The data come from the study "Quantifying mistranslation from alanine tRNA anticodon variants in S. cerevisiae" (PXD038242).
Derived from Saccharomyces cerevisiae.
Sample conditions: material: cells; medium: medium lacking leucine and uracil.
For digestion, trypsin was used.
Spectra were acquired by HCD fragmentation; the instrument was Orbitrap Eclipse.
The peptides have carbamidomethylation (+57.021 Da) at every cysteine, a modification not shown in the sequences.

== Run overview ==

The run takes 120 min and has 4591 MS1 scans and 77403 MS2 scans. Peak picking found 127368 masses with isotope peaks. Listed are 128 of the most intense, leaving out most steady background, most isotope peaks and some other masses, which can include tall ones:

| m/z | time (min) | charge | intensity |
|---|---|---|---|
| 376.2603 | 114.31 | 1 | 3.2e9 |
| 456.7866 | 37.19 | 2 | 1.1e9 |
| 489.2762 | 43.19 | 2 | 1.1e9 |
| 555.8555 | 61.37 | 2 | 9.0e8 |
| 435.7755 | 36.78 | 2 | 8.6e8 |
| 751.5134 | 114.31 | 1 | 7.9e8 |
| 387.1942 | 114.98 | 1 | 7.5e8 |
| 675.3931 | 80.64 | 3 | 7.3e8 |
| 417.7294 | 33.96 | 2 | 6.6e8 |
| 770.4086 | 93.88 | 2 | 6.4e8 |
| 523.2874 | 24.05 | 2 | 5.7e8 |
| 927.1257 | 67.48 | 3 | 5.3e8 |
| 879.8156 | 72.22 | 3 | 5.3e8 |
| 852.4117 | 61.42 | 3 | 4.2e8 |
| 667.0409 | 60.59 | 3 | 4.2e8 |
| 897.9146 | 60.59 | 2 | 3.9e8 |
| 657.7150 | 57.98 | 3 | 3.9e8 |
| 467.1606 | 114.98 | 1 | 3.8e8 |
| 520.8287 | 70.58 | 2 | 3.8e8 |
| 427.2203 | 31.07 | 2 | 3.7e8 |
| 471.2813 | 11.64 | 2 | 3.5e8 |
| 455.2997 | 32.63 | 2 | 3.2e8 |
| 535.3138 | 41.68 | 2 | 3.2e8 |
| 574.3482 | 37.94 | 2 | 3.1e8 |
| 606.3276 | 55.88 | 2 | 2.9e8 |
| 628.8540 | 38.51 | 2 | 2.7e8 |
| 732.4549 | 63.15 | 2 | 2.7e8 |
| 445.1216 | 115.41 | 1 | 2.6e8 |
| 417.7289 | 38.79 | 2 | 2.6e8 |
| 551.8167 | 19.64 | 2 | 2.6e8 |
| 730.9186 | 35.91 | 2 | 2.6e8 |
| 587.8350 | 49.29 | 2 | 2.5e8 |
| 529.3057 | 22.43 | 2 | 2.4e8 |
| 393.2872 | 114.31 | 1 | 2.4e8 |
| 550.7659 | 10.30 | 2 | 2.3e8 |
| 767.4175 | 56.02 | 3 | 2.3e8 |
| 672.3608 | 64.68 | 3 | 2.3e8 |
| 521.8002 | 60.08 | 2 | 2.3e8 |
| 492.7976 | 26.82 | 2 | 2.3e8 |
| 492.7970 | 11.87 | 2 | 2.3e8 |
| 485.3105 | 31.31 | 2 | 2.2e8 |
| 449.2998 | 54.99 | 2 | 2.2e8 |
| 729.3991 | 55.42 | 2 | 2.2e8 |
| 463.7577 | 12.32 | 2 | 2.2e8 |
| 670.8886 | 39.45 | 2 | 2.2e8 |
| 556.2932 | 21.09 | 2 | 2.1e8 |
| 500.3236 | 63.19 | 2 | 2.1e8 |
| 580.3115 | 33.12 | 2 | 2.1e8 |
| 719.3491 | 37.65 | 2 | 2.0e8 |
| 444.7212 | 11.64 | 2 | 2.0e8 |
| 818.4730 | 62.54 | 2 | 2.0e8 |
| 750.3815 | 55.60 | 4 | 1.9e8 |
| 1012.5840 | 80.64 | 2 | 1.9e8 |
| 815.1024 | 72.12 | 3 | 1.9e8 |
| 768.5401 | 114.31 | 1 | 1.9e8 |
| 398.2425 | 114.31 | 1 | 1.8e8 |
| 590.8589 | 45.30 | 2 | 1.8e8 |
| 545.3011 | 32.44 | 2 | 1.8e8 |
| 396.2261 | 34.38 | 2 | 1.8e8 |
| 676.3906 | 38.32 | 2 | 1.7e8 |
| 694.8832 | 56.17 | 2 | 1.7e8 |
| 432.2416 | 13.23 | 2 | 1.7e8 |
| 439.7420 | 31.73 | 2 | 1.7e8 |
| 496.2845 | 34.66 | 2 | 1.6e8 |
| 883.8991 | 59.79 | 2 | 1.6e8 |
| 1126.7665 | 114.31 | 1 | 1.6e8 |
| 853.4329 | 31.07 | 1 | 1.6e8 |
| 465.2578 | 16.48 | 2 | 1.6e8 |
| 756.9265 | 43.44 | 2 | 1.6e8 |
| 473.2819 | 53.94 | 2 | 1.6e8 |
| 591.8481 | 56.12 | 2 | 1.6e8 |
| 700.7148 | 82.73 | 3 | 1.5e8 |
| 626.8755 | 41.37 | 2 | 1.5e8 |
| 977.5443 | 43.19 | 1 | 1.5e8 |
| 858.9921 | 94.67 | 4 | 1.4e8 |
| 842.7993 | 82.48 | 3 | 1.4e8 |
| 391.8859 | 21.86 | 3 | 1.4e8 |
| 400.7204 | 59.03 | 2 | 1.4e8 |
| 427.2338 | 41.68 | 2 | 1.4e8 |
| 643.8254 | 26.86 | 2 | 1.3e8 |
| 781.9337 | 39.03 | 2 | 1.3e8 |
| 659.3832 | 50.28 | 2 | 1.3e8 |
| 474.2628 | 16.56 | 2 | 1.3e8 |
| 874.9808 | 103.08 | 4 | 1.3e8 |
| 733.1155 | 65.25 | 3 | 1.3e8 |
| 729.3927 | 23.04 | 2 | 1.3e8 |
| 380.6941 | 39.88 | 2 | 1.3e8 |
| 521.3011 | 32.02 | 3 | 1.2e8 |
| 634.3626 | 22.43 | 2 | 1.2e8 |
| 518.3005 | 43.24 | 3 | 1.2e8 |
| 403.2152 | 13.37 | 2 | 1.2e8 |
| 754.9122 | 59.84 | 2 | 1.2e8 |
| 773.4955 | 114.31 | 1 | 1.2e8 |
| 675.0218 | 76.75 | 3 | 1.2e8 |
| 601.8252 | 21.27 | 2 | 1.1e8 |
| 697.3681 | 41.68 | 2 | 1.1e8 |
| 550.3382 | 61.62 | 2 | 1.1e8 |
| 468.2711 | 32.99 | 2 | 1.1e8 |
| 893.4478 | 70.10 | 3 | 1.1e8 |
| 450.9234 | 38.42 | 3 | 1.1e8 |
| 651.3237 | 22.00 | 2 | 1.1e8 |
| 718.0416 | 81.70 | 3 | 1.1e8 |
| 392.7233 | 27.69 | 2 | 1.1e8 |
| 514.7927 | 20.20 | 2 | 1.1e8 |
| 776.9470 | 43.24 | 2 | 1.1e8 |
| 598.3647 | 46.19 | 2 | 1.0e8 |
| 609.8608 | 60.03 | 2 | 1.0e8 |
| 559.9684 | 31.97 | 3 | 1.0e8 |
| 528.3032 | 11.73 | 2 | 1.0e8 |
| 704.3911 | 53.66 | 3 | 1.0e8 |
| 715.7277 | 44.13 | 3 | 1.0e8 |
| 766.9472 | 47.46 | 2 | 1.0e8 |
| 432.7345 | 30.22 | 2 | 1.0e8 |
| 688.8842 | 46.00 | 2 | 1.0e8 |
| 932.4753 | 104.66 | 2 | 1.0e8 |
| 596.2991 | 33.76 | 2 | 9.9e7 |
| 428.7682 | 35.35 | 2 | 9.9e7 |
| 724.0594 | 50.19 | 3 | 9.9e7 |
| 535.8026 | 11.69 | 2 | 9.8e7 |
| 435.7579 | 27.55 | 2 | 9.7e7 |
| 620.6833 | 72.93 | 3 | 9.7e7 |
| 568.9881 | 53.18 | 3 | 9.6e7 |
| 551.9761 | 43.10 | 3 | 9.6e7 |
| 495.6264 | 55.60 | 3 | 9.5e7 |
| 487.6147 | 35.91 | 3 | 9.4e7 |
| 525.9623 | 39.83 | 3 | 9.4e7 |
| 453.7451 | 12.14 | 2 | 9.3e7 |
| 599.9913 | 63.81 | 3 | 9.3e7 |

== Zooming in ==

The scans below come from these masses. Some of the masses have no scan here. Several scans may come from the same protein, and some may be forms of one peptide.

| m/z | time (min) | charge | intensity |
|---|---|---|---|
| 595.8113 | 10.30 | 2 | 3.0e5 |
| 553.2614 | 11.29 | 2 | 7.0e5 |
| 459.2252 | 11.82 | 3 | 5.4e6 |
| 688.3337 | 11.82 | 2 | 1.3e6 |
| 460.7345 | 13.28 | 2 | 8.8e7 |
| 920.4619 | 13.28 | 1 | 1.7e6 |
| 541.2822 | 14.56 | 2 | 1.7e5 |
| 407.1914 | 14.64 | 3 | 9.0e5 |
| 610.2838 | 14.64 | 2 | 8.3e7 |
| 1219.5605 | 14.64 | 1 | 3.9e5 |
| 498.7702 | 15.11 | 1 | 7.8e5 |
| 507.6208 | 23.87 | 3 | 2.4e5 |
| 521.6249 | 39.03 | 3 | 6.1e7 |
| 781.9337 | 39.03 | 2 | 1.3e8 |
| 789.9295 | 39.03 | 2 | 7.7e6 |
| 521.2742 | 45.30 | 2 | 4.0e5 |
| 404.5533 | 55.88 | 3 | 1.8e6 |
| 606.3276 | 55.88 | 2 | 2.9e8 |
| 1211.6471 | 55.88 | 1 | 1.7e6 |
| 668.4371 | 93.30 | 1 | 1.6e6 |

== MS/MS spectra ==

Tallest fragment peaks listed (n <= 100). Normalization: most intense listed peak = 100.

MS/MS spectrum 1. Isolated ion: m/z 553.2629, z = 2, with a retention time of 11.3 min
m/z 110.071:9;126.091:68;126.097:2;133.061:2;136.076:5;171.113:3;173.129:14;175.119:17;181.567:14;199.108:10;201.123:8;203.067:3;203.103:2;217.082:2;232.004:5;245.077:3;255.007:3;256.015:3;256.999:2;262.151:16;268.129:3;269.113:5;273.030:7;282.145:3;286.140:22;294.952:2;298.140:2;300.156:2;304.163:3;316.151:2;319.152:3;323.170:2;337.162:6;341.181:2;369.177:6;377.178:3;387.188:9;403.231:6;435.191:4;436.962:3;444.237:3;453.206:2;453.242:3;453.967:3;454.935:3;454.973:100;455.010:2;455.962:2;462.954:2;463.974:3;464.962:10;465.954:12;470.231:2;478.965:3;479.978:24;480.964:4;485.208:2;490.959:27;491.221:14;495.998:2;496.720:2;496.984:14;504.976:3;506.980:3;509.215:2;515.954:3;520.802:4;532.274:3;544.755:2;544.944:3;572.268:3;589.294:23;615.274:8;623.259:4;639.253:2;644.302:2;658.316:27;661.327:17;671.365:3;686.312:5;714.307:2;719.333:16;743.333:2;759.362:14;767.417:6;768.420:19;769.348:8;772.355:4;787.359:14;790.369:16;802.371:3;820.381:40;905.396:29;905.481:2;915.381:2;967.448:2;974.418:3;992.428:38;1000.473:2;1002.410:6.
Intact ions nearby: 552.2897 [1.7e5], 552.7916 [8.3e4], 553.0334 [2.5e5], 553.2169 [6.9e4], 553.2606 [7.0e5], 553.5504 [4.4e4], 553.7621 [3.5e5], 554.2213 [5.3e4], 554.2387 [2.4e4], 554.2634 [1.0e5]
Labelled peaks: y1+ = 175.119, y2+ = 262.151, y3+ = 377.178, y4+ = 491.221, y5+ = 661.327, y6+ = 790.369, y7+ = 905.396, y7++ = 453.206, y8+ = 992.428, y8++ = 496.720, b2+ = 201.123, b3+ = 316.151, y5-NH3+ = 644.302, y6-H2O+ = 772.355, y8-H2O+ = 974.418, b3-H2O+ = 298.140, a2+ = 173.129, imm K(ac)-NH3 = 126.091
Candidates: {"LSDEK(+42.01)NDSR": "confident, 99%"}
Protein: Transposon Ty1-JR1 Gag-Pol polyprotein (TY1B-JR1, P47098) (or a close relative)

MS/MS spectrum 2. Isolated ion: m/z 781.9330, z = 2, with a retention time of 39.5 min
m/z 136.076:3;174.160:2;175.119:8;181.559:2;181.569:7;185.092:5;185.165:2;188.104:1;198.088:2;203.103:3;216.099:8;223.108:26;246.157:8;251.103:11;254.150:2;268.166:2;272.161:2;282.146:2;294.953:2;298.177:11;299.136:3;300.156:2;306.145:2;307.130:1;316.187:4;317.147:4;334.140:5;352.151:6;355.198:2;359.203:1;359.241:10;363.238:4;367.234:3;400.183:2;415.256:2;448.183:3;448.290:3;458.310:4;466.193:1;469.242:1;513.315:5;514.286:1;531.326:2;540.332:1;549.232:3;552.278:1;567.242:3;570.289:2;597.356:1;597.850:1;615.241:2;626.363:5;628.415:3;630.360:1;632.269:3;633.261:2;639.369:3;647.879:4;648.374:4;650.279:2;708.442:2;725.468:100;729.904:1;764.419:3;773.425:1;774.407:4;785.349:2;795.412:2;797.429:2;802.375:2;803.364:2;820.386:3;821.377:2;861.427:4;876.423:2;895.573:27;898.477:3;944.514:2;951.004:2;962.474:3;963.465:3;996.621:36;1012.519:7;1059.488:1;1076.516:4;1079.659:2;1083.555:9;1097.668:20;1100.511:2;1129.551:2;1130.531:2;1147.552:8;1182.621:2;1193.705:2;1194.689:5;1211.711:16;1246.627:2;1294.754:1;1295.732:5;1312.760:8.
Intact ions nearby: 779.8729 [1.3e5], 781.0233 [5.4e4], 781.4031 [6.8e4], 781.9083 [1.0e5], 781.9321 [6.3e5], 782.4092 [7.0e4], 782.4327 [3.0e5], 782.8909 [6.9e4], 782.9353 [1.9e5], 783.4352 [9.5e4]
Labelled peaks: y1+ = 175.119, y2+ = 246.157, y3+ = 359.241, y4+ = 458.310, y5+ = 628.415, y6+ = 725.468, y6++ = 363.238, y7+ = 895.573, y7++ = 448.290, y8+ = 996.621, y9+ = 1097.668, y10+ = 1211.711, y11+ = 1312.760, b2+ = 251.103, b3+ = 352.151, b4+ = 466.193, b5+ = 567.242, y6-NH3+ = 708.442, y9-H2O+ = 1079.659, y9-H2O++ = 540.332, y10-H2O+ = 1193.705, y10-NH3+ = 1194.689, y10-H2O++ = 597.356, y10-NH3++ = 597.850, y11-H2O+ = 1294.754, y11-NH3+ = 1295.732, y11-H2O++ = 647.879, y11-NH3++ = 648.374, y12-NH3++ = 729.904, b3-H2O+ = 334.140, b4-H2O+ = 448.183, b5-H2O+ = 549.232, b6-H2O+ = 650.279, b7-H2O+ = 820.386, a2+ = 223.108, precursor-NH3++ = 773.425, int. TT-H2O = 185.092, int. TN-CO = 188.104, int. TN-H2O = 198.088, int. TT = 203.103, int. TN = 216.099, int. TK(+42.01)-H2O = 254.150, int. K(+42.01)P = 268.166, int. TK(+42.01) = 272.161, int. TNT-H2O = 299.136, int. TNT = 317.147, int. PK(+42.01)V = 367.234, imm Y = 136.076
Candidates: {"SYTNTTK(+42.01)PK(+42.01)VIAR": "fairly confident, 90%"}
Protein: Transposon Ty1-JR1 Gag-Pol polyprotein (TY1B-JR1, P47098) (or a close relative)

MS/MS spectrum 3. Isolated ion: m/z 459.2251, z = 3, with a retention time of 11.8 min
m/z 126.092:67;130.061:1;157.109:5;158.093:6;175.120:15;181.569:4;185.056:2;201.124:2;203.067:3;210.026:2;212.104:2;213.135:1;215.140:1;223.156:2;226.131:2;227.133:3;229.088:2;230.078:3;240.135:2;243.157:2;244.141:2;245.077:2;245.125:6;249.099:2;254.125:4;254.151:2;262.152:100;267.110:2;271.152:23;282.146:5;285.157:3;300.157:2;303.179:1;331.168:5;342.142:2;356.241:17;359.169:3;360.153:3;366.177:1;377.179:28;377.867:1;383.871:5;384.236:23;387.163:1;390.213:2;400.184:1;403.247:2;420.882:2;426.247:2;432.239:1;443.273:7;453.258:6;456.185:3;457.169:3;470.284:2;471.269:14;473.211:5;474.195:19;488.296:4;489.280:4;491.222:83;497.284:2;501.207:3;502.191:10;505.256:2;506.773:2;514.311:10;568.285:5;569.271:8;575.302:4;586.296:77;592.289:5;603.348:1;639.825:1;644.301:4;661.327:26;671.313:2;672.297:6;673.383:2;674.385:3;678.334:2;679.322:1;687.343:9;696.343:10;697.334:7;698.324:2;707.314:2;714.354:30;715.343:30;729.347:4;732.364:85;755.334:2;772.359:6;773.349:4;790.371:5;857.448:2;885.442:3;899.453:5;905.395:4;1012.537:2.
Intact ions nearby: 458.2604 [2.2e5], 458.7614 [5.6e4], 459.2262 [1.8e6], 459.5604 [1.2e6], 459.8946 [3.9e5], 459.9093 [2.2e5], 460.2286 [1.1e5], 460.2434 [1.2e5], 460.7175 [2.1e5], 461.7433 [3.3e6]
Relative to scan 1, the neutral mass is about 270.14 Da heavier. Recurring here: scan 1's y1+, y2+, y3+, y4+, y5+, y6+ and y7+. Moved by the same mass: scan 1's b2+ to 471.269 (b4+ here), b3+ to 586.296 (b5+ here).
Labelled peaks: y1+ = 175.120, y2+ = 262.152, y3+ = 377.179, y4+ = 491.222, y5+ = 661.327, y5++ = 331.168, y6+ = 790.371, y7+ = 905.395, b2+ = 271.152, b3+ = 384.236, b4+ = 471.269, b5+ = 586.296, b6+ = 715.343, b7+ = 885.442, y1-H2O+ = 157.109, y1-NH3+ = 158.093, y2-H2O+ = 244.141, y2-NH3+ = 245.125, y3-H2O+ = 359.169, y3-NH3+ = 360.153, y4-H2O+ = 473.211, y4-NH3+ = 474.195, y5-NH3+ = 644.301, y6-H2O+ = 772.359, y6-NH3+ = 773.349, b2-NH3+ = 254.125, b4-H2O+ = 453.258, b4-H2O++ = 227.133, b5-H2O+ = 568.285, b5-NH3+ = 569.271, b6-H2O+ = 697.334, a2+ = 243.157, a3+ = 356.241, a4+ = 443.273, a6+ = 687.343, a7+ = 857.448, int. SD-H2O = 185.056, int. LS = 201.124, int. SD = 203.067, int. ND = 230.078, int. DE = 245.077, int. EK(+42.01)-H2O = 282.146, int. K(+42.01)N = 285.157, int. EK(+42.01) = 300.157, int. K(+42.01)ND = 400.184, imm K(ac)-NH3 = 126.092
Candidates: {"RNLSDEK(+42.01)NDSR": "confident, 99%"}
Protein: Transposon Ty1-JR1 Gag-Pol polyprotein (TY1B-JR1, P47098) (or a close relative)

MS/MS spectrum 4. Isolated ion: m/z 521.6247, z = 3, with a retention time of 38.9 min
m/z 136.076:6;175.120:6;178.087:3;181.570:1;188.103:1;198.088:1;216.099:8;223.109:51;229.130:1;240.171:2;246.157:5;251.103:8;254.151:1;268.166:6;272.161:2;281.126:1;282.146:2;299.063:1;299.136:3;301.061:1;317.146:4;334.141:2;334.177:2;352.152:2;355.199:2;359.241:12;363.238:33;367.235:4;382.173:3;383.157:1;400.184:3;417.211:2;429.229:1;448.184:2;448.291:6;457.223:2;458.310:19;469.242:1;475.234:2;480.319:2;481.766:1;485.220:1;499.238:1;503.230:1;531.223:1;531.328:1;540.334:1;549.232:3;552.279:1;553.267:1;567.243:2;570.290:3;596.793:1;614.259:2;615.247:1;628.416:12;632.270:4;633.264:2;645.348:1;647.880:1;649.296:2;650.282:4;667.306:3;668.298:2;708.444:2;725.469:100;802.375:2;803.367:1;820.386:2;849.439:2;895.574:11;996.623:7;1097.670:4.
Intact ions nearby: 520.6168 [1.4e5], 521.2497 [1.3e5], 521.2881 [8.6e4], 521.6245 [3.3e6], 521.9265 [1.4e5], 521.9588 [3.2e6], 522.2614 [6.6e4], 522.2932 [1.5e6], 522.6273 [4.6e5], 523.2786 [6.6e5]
The same neutral mass as scan 2, at another charge. The peaks in common include that scan's y4+, y5+, y6+, y6++, y7+, y7++, y8+ and y9+.
Labelled peaks: y1+ = 175.120, y2+ = 246.157, y3+ = 359.241, y4+ = 458.310, y5+ = 628.416, y6+ = 725.469, y6++ = 363.238, y7+ = 895.574, y7++ = 448.291, y8+ = 996.623, y9+ = 1097.670, b2+ = 251.103, b3+ = 352.152, b5+ = 567.243, y2-NH3+ = 229.130, y6-NH3+ = 708.444, y9-H2O++ = 540.334, y11-H2O++ = 647.880, b3-H2O+ = 334.141, b4-H2O+ = 448.184, b5-H2O+ = 549.232, b6-H2O+ = 650.282, b7-H2O+ = 820.386, a2+ = 223.109, int. TN-CO = 188.103, int. TN-H2O = 198.088, int. TN = 216.099, int. K(+42.01)P-CO = 240.171, int. TK(+42.01)-H2O = 254.151, int. K(+42.01)P = 268.166, int. TK(+42.01) = 272.161, int. TNT-H2O = 299.136, int. TNT = 317.146, int. PK(+42.01)V = 367.235, int. PK(+42.01)VI = 480.319, imm Y = 136.076
Candidates: {"SYTNTTK(+42.01)PK(+42.01)VIAR": "fairly confident, 90%"}
Protein: Transposon Ty1-JR1 Gag-Pol polyprotein (TY1B-JR1, P47098) (or a close relative)

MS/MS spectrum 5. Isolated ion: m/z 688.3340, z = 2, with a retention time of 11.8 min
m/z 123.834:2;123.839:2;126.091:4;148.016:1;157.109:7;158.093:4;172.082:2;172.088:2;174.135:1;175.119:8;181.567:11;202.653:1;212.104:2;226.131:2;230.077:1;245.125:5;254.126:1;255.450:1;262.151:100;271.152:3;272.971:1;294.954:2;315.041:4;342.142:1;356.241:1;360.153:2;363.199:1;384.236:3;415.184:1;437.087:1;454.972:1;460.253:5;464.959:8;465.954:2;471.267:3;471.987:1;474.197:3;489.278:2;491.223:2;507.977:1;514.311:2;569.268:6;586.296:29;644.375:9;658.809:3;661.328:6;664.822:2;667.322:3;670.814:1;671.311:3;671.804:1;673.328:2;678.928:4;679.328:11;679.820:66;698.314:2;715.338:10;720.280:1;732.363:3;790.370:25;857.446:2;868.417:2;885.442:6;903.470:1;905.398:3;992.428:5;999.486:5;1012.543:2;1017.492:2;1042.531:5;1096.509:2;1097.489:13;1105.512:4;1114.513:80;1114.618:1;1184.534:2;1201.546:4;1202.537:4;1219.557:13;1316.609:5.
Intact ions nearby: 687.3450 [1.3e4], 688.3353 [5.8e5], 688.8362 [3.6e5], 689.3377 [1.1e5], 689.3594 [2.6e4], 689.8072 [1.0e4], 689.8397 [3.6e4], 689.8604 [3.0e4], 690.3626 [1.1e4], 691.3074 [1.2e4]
The same neutral mass as scan 3, at another charge and at about the same time. Shared peaks include scan 3's b6+, b7+, y1+, y2+, y4+, y5+, y6+ and y7+.
Labelled peaks: y1+ = 175.119, y2+ = 262.151, y4+ = 491.223, y5+ = 661.328, y6+ = 790.370, y7+ = 905.398, y8+ = 992.428, y9+ = 1105.512, y10+ = 1219.557, b2+ = 271.152, b3+ = 384.236, b4+ = 471.267, b5+ = 586.296, b6+ = 715.338, b7+ = 885.442, b8+ = 999.486, b9+ = 1114.513, b10+ = 1201.546, y1-H2O+ = 157.109, y1-NH3+ = 158.093, y2-NH3+ = 245.125, y3-NH3+ = 360.153, y4-NH3+ = 474.197, y10-NH3+ = 1202.537, b2-NH3+ = 254.126, b5-NH3+ = 569.268, b6-NH3+ = 698.314, b7-NH3+ = 868.417, b9-H2O+ = 1096.509, b9-NH3+ = 1097.489, a3+ = 356.241, a7+ = 857.446, precursor-H2O++ = 679.328, precursor-NH3++ = 679.820, int. ND = 230.077, int. DEK(+42.01) = 415.184, imm K(ac)-NH3 = 126.091
Candidates: {"RNLSDEK(+42.01)NDSR": "confident, 99%"}
Protein: Transposon Ty1-JR1 Gag-Pol polyprotein (TY1B-JR1, P47098) (or a close relative)

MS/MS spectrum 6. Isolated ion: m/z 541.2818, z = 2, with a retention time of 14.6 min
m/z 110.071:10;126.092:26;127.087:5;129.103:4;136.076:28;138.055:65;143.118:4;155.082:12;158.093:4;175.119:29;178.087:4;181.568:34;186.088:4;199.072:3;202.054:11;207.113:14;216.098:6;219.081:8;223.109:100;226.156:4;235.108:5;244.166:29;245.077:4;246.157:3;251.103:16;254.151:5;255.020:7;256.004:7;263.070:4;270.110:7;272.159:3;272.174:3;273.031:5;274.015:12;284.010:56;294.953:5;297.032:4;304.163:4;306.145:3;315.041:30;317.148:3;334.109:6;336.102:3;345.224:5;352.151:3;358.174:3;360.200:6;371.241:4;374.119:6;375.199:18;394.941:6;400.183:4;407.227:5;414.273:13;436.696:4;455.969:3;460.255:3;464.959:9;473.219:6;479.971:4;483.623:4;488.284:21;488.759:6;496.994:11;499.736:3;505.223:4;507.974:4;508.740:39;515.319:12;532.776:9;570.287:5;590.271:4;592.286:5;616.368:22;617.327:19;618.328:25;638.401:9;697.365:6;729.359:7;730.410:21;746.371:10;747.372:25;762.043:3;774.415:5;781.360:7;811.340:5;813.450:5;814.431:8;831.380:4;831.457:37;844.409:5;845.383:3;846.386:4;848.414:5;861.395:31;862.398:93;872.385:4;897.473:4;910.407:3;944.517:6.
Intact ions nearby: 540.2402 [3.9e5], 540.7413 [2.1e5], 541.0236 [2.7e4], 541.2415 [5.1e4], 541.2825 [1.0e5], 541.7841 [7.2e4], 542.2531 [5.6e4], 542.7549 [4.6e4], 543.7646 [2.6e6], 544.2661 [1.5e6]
Relative to scan 2, this peptide measures about 481.30 Da lighter. The peaks in common include that scan's b2+ and b3+. Moved by the same mass: that scan's y6+ to 244.166 (y2+ here), y7+ to 414.273 (y3+ here), y8+ to 515.319 (y4+ here), y9+ to 616.368 (y5+ here), y10+ to 730.410 (y6+ here).
Labelled peaks: y2+ = 244.166, y3+ = 414.273, y4+ = 515.319, y5+ = 616.368, y6+ = 730.410, y7+ = 831.457, b2+ = 251.103, b3+ = 352.151, y1-H2O+ = 129.103, y2-H2O+ = 226.156, y7-H2O+ = 813.450, y7-NH3+ = 814.431, y7-H2O++ = 407.227, y8-H2O++ = 488.759, a2+ = 223.109, int. TNT = 317.148, imm K(ac)-NH3 = 126.092, imm Y = 136.076, imm K(ac) = 143.118
Candidates: {"SYTNTTK(+42.01)PK": "confident, 99%"}
Protein: Transposon Ty1-JR1 Gag-Pol polyprotein (TY1B-JR1, P47098) (or a close relative)

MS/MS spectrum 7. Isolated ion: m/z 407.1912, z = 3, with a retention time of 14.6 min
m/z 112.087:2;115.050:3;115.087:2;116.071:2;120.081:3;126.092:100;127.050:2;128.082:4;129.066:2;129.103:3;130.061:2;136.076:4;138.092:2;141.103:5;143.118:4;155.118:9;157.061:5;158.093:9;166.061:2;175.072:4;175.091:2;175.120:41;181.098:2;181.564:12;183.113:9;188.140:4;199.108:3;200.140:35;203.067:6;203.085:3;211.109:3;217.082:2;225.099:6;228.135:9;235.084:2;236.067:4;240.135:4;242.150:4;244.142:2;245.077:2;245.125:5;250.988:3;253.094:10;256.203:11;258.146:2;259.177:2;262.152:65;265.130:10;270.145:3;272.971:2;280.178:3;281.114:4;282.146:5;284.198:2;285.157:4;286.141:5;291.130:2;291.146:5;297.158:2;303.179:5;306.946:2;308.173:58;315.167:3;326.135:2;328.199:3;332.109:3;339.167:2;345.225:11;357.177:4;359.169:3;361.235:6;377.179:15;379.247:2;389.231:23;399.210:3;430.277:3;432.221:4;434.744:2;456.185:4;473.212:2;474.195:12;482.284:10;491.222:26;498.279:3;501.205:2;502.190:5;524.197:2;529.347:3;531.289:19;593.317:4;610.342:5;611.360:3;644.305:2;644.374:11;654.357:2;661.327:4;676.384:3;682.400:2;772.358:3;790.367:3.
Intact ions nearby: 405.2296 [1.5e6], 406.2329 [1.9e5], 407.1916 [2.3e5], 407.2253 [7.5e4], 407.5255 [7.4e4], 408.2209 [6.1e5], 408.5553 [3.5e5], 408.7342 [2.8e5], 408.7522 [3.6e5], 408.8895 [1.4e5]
Relative to scan 1, this peptide measures about 114.04 Da heavier. The peaks in common include that scan's y1+, y2+, y3+, y4+, y5+ and y6+. Moved by the same mass: that scan's b2+ to 315.167 (b3+ here).
Labelled peaks: y1+ = 175.120, y2+ = 262.152, y3+ = 377.179, y4+ = 491.222, y5+ = 661.327, y6+ = 790.367, b2+ = 228.135, b3+ = 315.167, y1-NH3+ = 158.093, y2-H2O+ = 244.142, y2-NH3+ = 245.125, y3-H2O+ = 359.169, y4-H2O+ = 473.212, y4-NH3+ = 474.195, y5-NH3+ = 644.305, y6-H2O+ = 772.358, b2-NH3+ = 211.109, b3-H2O+ = 297.158, a2+ = 200.140, int. SDE = 332.109, imm R-NH3 = 112.087, imm K(ac)-NH3 = 126.092, imm K(ac) = 143.118
Candidates: {"NLSDEK(+42.01)NDSR": "confident, 99%"}
Protein: Transposon Ty1-JR1 Gag-Pol polyprotein (TY1B-JR1, P47098) (or a close relative)

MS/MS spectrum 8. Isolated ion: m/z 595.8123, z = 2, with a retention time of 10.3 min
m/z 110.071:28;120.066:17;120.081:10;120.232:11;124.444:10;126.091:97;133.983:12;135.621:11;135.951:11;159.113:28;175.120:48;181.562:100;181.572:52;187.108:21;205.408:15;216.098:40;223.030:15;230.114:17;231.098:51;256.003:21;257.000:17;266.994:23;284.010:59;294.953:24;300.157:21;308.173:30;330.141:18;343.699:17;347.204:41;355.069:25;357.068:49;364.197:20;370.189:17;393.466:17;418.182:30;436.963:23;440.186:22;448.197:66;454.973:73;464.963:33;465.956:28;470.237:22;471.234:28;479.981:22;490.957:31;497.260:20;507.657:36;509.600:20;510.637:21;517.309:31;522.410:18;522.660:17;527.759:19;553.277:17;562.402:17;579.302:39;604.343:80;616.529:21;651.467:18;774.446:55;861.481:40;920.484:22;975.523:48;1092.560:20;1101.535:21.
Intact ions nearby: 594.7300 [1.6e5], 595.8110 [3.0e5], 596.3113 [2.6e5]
Labelled peaks: y1+ = 175.120, y3+ = 347.204, y4+ = 517.309, y5+ = 604.343, y6+ = 774.446, y7+ = 861.481, y8+ = 975.523, b2+ = 216.098, b3+ = 330.141, imm K(ac)-NH3 = 126.091
Candidates: {"TNNSK(+42.01)SK(+42.01)TAR": "fairly confident, 90%"}
Protein: Transposon Ty1-JR1 Gag-Pol polyprotein (TY1B-JR1, P47098) (or a close relative)

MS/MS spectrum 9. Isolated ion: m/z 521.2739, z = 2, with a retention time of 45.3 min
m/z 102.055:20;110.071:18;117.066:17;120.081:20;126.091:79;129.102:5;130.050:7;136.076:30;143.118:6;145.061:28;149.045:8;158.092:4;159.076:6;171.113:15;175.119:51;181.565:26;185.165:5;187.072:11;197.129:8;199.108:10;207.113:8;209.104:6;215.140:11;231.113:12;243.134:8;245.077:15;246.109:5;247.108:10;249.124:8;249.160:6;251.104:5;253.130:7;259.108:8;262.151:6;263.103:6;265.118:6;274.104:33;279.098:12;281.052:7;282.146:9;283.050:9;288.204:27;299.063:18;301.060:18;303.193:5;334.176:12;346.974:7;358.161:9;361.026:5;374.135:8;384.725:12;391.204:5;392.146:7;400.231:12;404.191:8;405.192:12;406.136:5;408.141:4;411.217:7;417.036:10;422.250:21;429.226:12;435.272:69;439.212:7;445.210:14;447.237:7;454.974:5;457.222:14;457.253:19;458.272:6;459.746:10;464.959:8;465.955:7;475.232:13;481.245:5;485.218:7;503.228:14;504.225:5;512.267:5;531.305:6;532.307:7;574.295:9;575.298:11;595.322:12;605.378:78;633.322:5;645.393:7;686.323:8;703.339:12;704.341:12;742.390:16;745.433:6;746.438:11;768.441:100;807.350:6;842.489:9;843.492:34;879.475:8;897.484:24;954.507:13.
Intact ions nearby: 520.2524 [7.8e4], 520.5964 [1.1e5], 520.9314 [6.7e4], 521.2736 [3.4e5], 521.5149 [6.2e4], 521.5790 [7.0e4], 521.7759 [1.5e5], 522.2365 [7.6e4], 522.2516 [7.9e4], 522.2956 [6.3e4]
Labelled peaks: y1+ = 175.119, y2+ = 288.204, y3+ = 435.272, y4+ = 605.378, y4++ = 303.193, y5+ = 768.441, y5++ = 384.725, y6+ = 897.484, y7+ = 954.507, b2+ = 145.061, b3+ = 274.104, y1-NH3+ = 158.092, y6-H2O+ = 879.475, a2+ = 117.066, a3+ = 246.109, precursor-H2O++ = 512.267, int. YK(+42.01)F = 481.245, imm E = 102.055, imm F = 120.081, imm K(ac)-NH3 = 126.091, imm Y = 136.076, imm K(ac) = 143.118
Candidates: {"SGEYK(+42.01)FLR": "confident, 99%"}
Protein: Transposon Ty1-JR1 Gag-Pol polyprotein (TY1B-JR1, P47098) (or a close relative)

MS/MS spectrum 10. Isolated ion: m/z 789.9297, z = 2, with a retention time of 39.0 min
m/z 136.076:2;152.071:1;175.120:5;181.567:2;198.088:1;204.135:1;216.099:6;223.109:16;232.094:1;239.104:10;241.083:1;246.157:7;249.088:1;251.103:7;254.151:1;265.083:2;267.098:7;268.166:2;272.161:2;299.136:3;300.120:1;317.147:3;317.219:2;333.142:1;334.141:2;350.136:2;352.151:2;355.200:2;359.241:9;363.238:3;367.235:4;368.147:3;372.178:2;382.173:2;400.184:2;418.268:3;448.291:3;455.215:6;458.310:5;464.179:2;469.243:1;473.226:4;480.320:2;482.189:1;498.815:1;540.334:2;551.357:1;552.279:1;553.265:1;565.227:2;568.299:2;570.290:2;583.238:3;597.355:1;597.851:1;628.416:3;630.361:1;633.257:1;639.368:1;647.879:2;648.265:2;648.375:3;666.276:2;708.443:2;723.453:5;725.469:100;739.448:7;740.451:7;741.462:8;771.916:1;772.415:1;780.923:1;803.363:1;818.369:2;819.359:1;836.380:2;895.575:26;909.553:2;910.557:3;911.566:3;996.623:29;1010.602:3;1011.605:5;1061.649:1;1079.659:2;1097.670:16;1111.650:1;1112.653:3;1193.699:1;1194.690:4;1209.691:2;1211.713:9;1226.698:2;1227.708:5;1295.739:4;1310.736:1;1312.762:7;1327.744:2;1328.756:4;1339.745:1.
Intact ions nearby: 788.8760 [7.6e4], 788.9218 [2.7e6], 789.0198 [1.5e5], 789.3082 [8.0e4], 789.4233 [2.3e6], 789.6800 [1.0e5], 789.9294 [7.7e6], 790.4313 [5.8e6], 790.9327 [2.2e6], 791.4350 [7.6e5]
Compared with scan 4, this peptide measures about 15.99 Da heavier. Shared peaks include scan 4's b2+, b3+, y1+, y2+, y3+ and y4+. Moved by the same mass: that scan's y7+ to 911.566.
Labelled peaks: y1+ = 175.120, y2+ = 246.157, y3+ = 359.241, y4+ = 458.310, y7+ = 911.566, y10+ = 1227.708, y11+ = 1328.756, b2+ = 251.103, b3+ = 352.151, y10-H2O+ = 1209.691, y11-H2O+ = 1310.736, b3-H2O+ = 334.141, b9-H2O++ = 552.279, a2+ = 223.109, precursor-H2O++ = 780.923, imm Y = 136.076
Candidates: {"SYTNTTKPK(+100.02)VIAR": "tentative, 50%", "SYTNTTK(+100.02)PKVIAR": "doubtful, 15%", "something unlisted": "doubtful, 35%"}
Too few site-determining ions to place the modification firmly.
Protein: Transposon Ty1-JR1 Gag-Pol polyprotein (TY1B-JR1, P47098) (or a close relative), if the peptide is right

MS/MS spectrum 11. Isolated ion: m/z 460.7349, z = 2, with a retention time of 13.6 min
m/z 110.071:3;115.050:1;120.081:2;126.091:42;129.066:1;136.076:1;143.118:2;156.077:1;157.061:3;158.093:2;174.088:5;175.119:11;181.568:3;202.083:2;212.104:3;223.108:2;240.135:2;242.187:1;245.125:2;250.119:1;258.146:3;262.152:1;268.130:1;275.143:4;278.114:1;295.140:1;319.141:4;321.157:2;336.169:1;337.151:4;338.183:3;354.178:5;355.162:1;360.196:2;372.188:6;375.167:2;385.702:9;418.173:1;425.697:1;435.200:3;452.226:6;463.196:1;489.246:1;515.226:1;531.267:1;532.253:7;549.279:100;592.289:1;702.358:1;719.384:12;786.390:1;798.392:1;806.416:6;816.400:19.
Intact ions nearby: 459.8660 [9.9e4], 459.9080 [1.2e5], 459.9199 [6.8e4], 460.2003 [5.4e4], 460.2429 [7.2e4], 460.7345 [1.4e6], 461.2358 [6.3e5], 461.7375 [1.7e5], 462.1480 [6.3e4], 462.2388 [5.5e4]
Labelled peaks: y1+ = 175.119, y2+ = 338.183, y3+ = 452.226, y4+ = 549.279, y4++ = 275.143, y5+ = 719.384, y5++ = 360.196, y6+ = 806.416, b2+ = 202.083, b3+ = 372.188, y1-NH3+ = 158.093, y2-NH3+ = 321.157, y3-NH3+ = 435.200, y4-H2O+ = 531.267, y4-NH3+ = 532.253, y5-NH3+ = 702.358, b3-H2O+ = 354.178, b3-NH3+ = 355.162, a2+ = 174.088, int. PN = 212.104, int. SK(+42.01)-H2O = 240.135, int. NY-CO = 250.119, int. SK(+42.01) = 258.146, int. NY = 278.114, int. PNY = 375.167, imm K(ac)-NH3 = 126.091, imm Y = 136.076, imm K(ac) = 143.118
Candidates: {"NSK(+42.01)PNYR": "confident, 99%"}
Protein: Transposon Ty1-JR1 Gag-Pol polyprotein (TY1B-JR1, P47098) (or a close relative)

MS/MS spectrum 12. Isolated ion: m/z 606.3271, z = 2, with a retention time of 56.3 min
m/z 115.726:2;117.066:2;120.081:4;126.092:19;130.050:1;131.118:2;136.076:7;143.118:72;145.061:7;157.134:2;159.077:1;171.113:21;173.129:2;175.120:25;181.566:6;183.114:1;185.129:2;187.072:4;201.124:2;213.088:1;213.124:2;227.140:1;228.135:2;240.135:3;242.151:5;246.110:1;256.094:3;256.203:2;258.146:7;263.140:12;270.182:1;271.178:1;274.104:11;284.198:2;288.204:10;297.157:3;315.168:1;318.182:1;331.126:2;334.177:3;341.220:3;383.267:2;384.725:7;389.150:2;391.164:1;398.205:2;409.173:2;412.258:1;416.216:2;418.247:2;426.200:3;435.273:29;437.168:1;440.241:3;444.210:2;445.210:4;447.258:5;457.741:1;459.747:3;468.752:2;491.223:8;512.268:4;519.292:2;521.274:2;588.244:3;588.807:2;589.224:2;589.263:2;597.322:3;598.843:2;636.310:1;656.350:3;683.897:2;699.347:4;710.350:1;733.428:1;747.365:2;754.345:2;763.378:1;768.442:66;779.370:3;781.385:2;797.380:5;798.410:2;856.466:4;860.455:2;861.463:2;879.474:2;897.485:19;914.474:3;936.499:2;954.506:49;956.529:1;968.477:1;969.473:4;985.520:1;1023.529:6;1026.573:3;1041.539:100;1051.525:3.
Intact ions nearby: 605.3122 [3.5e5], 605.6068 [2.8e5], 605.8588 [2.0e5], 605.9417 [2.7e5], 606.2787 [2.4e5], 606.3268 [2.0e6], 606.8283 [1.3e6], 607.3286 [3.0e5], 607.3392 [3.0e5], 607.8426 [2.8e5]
Compared with scan 9, the neutral mass is about 170.11 Da heavier. Shared peaks include that scan's y1+, y2+, y3+, y5+, y5++, y6+ and y7+. Moved by the same mass: scan 9's b2+ to 315.168 (b4+ here), b3+ to 444.210 (b5+ here).
Labelled peaks: y1+ = 175.120, y2+ = 288.204, y3+ = 435.273, y5+ = 768.442, y5++ = 384.725, y6+ = 897.485, y7+ = 954.506, y8+ = 1041.539, y8++ = 521.274, b2+ = 171.113, b3+ = 258.146, b4+ = 315.168, b5+ = 444.210, y2-NH3+ = 271.178, y3-NH3+ = 418.247, y6-H2O+ = 879.474, y6-H2O++ = 440.241, y7-H2O+ = 936.499, y7-H2O++ = 468.752, y8-H2O+ = 1023.529, y8-H2O++ = 512.268, b3-H2O+ = 240.135, b4-H2O+ = 297.157, b5-H2O+ = 426.200, b6-H2O+ = 589.263, a2+ = 143.118, a5+ = 416.216, precursor-H2O++ = 597.322, int. SG-CO = 117.066, int. SG = 145.061, int. GE-CO = 159.077, int. LS-CO = 173.129, int. LS-H2O = 183.114, int. GE = 187.072, int. LS = 201.124, int. SGE-H2O = 256.094, int. SGE = 274.104, int. K(+42.01)F = 318.182, int. YK(+42.01) = 334.177, int. SGEY = 437.168, imm F = 120.081, imm K(ac)-NH3 = 126.092, imm Y = 136.076
Candidates: {"GLSGEYK(+42.01)FLR": "confident, 99%"}
Protein: Transposon Ty1-JR1 Gag-Pol polyprotein (TY1B-JR1, P47098) (or a close relative)

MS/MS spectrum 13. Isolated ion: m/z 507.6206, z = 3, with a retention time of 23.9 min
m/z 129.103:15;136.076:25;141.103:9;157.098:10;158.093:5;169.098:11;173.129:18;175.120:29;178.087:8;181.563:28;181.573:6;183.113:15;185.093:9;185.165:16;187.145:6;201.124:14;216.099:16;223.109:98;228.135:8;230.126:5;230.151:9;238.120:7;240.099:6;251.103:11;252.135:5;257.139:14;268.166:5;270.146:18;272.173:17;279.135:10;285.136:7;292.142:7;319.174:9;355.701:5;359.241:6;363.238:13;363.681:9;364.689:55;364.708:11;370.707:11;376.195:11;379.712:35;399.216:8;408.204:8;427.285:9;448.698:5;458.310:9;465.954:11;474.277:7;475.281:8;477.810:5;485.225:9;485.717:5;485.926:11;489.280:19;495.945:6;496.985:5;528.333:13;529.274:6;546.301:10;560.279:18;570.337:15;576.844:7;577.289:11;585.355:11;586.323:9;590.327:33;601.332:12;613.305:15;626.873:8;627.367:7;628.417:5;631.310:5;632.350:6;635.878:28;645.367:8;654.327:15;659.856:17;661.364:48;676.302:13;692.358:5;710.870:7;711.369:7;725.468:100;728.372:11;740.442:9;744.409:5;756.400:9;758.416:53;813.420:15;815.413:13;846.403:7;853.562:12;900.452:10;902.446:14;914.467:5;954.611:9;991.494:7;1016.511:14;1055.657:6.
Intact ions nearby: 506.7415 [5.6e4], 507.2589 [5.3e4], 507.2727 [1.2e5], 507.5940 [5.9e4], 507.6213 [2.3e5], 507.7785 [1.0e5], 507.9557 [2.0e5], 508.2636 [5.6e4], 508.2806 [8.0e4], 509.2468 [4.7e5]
Relative to scan 2, the neutral mass is about 42.01 Da lighter. Recurring here: scan 2's b2+, y1+, y3+, y4+, y5+, y6+ and y6++. Moved by the same mass, divided by the ion's charge: scan 2's y7+ to 853.562, y7++ to 427.285, y8+ to 954.611, y9+ to 1055.657.
Labelled peaks: y1+ = 175.120, y3+ = 359.241, y4+ = 458.310, y5+ = 628.417, y6+ = 725.468, y6++ = 363.238, y7+ = 853.562, y7++ = 427.285, y8+ = 954.611, y8++ = 477.810, y9+ = 1055.657, y9++ = 528.333, y10++ = 585.355, y11++ = 635.878, b2+ = 251.103, y1-NH3+ = 158.093, y10-NH3++ = 576.844, y11-H2O++ = 626.873, y11-NH3++ = 627.367, a2+ = 223.109, imm Y = 136.076
Candidates: {"SYTNTTKPK(+42.01)VIAR": "confident, 99%"}
Protein: Transposon Ty1-JR1 Gag-Pol polyprotein (TY1B-JR1, P47098) (or a close relative)

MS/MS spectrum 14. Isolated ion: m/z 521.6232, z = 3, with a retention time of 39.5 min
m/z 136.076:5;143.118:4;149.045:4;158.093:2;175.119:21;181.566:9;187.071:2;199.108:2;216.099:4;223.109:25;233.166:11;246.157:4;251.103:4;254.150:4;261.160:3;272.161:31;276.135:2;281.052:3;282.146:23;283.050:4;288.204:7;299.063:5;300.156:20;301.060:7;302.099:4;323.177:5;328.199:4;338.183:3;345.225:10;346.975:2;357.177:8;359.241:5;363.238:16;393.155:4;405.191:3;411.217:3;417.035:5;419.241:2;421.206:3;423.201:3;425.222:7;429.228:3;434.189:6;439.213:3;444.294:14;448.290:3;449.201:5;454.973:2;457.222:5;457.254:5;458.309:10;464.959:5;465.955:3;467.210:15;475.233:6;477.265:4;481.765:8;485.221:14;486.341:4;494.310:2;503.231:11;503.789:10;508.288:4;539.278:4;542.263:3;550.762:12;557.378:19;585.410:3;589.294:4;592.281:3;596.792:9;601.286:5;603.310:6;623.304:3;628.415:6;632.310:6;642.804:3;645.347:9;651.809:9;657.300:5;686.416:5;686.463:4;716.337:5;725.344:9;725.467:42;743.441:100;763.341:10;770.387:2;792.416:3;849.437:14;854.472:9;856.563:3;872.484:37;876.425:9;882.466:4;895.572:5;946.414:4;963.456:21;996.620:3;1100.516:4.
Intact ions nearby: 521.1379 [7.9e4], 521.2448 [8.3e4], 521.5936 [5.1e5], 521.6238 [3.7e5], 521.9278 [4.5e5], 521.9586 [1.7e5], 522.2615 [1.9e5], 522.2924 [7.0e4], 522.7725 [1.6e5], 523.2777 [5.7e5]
The same neutral mass as scan 2, at another charge and at about the same time. Recurring here: that scan's y3+, y4+, y5+, y6+, y6++, y7+, y7++ and y8+.
Labelled peaks: y1+ = 175.119, y2+ = 246.157, y3+ = 359.241, y4+ = 458.309, y5+ = 628.415, y6+ = 725.467, y6++ = 363.238, y7+ = 895.572, y7++ = 448.290, y8+ = 996.620, b2+ = 251.103, y1-NH3+ = 158.093, a2+ = 223.109, imm Y = 136.076, imm K(ac) = 143.118
Candidates: {"SYTNTTK(+42.01)PK(+42.01)VIAR": "fairly confident, 90%"}
Protein: Transposon Ty1-JR1 Gag-Pol polyprotein (TY1B-JR1, P47098) (or a close relative)

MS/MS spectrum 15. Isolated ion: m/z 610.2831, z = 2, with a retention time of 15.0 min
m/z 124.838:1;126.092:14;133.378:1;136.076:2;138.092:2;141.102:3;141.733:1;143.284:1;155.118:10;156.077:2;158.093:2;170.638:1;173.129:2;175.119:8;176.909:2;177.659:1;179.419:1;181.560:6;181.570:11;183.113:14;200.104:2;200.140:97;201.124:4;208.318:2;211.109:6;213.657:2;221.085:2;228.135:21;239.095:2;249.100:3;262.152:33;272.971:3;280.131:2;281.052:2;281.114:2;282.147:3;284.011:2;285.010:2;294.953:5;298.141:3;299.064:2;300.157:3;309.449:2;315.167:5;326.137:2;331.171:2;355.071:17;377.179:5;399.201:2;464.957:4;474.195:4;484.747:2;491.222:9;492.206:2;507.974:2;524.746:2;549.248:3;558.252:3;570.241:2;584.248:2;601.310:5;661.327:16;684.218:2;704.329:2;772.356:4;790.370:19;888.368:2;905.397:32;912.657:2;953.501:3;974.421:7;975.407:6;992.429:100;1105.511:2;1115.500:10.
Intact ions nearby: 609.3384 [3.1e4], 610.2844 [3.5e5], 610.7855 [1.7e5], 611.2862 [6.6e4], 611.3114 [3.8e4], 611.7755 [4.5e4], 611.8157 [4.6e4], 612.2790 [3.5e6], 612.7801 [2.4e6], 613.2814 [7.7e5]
Same neutral mass as scan 7, at another charge and at about the same time. Shared peaks include scan 7's b2+, b3+, y1+, y2+, y3+, y4+, y5+ and y6+.
Labelled peaks: y1+ = 175.119, y2+ = 262.152, y3+ = 377.179, y4+ = 491.222, y5+ = 661.327, y5++ = 331.171, y6+ = 790.370, y7+ = 905.397, y8+ = 992.429, y9+ = 1105.511, b2+ = 228.135, b3+ = 315.167, y1-NH3+ = 158.093, y4-NH3+ = 474.195, y6-H2O+ = 772.356, y7-NH3+ = 888.368, y8-H2O+ = 974.421, y8-NH3+ = 975.407, b2-NH3+ = 211.109, b3-NH3+ = 298.141, a2+ = 200.140, int. LS-CO = 173.129, int. LS-H2O = 183.113, int. LS = 201.124, int. EK(+42.01)-H2O = 282.147, int. EK(+42.01) = 300.157, imm K(ac)-NH3 = 126.092
Candidates: {"NLSDEK(+42.01)NDSR": "confident, 99%"}
Protein: Transposon Ty1-JR1 Gag-Pol polyprotein (TY1B-JR1, P47098) (or a close relative)

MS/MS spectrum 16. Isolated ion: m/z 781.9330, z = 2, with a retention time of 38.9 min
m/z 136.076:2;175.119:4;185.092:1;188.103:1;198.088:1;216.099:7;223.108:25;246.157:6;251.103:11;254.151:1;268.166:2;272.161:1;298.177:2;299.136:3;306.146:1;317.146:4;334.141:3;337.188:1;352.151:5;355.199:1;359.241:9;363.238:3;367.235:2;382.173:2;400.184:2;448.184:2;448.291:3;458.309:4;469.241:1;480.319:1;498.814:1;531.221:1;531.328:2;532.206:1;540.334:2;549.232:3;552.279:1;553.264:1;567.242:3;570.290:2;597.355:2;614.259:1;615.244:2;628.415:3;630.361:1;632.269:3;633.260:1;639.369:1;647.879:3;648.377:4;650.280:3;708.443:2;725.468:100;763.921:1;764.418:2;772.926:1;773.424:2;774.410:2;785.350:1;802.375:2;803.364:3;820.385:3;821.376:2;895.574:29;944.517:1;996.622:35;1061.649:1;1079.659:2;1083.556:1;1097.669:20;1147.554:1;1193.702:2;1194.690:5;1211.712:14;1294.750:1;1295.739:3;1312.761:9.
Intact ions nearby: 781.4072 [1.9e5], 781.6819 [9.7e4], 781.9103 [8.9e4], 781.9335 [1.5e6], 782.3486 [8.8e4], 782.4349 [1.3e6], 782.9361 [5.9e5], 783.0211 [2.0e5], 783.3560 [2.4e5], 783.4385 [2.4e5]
Same precursor as scan 2. Recurring here: scan 2's y6+, y6++, y7+, y7++, y8+, y9+, y10+ and y11+.
Labelled peaks: y1+ = 175.119, y2+ = 246.157, y3+ = 359.241, y4+ = 458.309, y5+ = 628.415, y6+ = 725.468, y6++ = 363.238, y7+ = 895.574, y7++ = 448.291, y8+ = 996.622, y8++ = 498.814, y9+ = 1097.669, y10+ = 1211.712, y11+ = 1312.761, b2+ = 251.103, b3+ = 352.151, b5+ = 567.242, y6-NH3+ = 708.443, y9-H2O+ = 1079.659, y9-H2O++ = 540.334, y10-H2O+ = 1193.702, y10-NH3+ = 1194.690, y10-H2O++ = 597.355, y11-H2O+ = 1294.750, y11-NH3+ = 1295.739, y11-H2O++ = 647.879, y11-NH3++ = 648.377, b3-H2O+ = 334.141, b4-H2O+ = 448.184, b5-H2O+ = 549.232, b6-H2O+ = 650.280, b7-H2O+ = 820.385, b7-NH3+ = 821.376, a2+ = 223.108, precursor-H2O++ = 772.926, precursor-NH3++ = 773.424, int. TN-CO = 188.103, int. TN-H2O = 198.088, int. TN = 216.099, int. TK(+42.01)-H2O = 254.151, int. K(+42.01)P = 268.166, int. TK(+42.01) = 272.161, int. TNT-H2O = 299.136, int. TNT = 317.146, int. PK(+42.01)V = 367.235, int. PK(+42.01)VI = 480.319, imm Y = 136.076
Candidates: {"SYTNTTK(+42.01)PK(+42.01)VIAR": "fairly confident, 90%"}
Protein: Transposon Ty1-JR1 Gag-Pol polyprotein (TY1B-JR1, P47098) (or a close relative)

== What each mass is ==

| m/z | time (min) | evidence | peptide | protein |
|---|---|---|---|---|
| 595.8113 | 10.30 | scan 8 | TNNSK(+42.01)SK(+42.01)TAR | TY1B-JR1 (or a close relative) |
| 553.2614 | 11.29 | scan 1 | LSDEK(+42.01)NDSR | TY1B-JR1 (or a close relative) |
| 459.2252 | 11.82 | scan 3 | RNLSDEK(+42.01)NDSR | TY1B-JR1 (or a close relative) |
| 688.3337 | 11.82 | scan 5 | RNLSDEK(+42.01)NDSR | TY1B-JR1 (or a close relative) |
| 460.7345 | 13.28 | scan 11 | NSK(+42.01)PNYR | TY1B-JR1 (or a close relative) |
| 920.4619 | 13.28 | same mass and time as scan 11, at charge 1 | NSK(+42.01)PNYR | TY1B-JR1 (or a close relative) |
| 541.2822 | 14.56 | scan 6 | SYTNTTK(+42.01)PK | TY1B-JR1 (or a close relative) |
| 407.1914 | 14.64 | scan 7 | NLSDEK(+42.01)NDSR | TY1B-JR1 (or a close relative) |
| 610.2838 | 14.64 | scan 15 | NLSDEK(+42.01)NDSR | TY1B-JR1 (or a close relative) |
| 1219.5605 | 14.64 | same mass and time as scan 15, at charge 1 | NLSDEK(+42.01)NDSR | TY1B-JR1 (or a close relative) |
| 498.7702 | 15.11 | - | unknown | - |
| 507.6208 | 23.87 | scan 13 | SYTNTTKPK(+42.01)VIAR | TY1B-JR1 (or a close relative) |
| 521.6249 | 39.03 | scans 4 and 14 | SYTNTTK(+42.01)PK(+42.01)VIAR | TY1B-JR1 (or a close relative) |
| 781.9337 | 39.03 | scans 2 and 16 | SYTNTTK(+42.01)PK(+42.01)VIAR | TY1B-JR1 (or a close relative) |
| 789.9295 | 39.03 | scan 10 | SYTNTTKPK(+100.02)VIAR (uncertain) | TY1B-JR1 (or a close relative), if the peptide is right |
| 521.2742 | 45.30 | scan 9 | SGEYK(+42.01)FLR | TY1B-JR1 (or a close relative) |
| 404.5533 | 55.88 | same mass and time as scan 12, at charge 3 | GLSGEYK(+42.01)FLR | TY1B-JR1 (or a close relative) |
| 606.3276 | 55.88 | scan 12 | GLSGEYK(+42.01)FLR | TY1B-JR1 (or a close relative) |
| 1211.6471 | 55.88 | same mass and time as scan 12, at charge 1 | GLSGEYK(+42.01)FLR | TY1B-JR1 (or a close relative) |
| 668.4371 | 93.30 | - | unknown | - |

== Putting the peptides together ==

- Scans 1, 2, 3, 4, 5, 6, 7, 8, 9, 11, 12, 13, 14, 15 and 16: 9 peptides of Transposon Ty1-JR1 Gag-Pol polyprotein (TY1B-JR1, P47098). These scans cover residues 316-325, 355-385 and 390-399 of its 1755 residues. Each could also come from a close relative. Scan 10 may belong here too.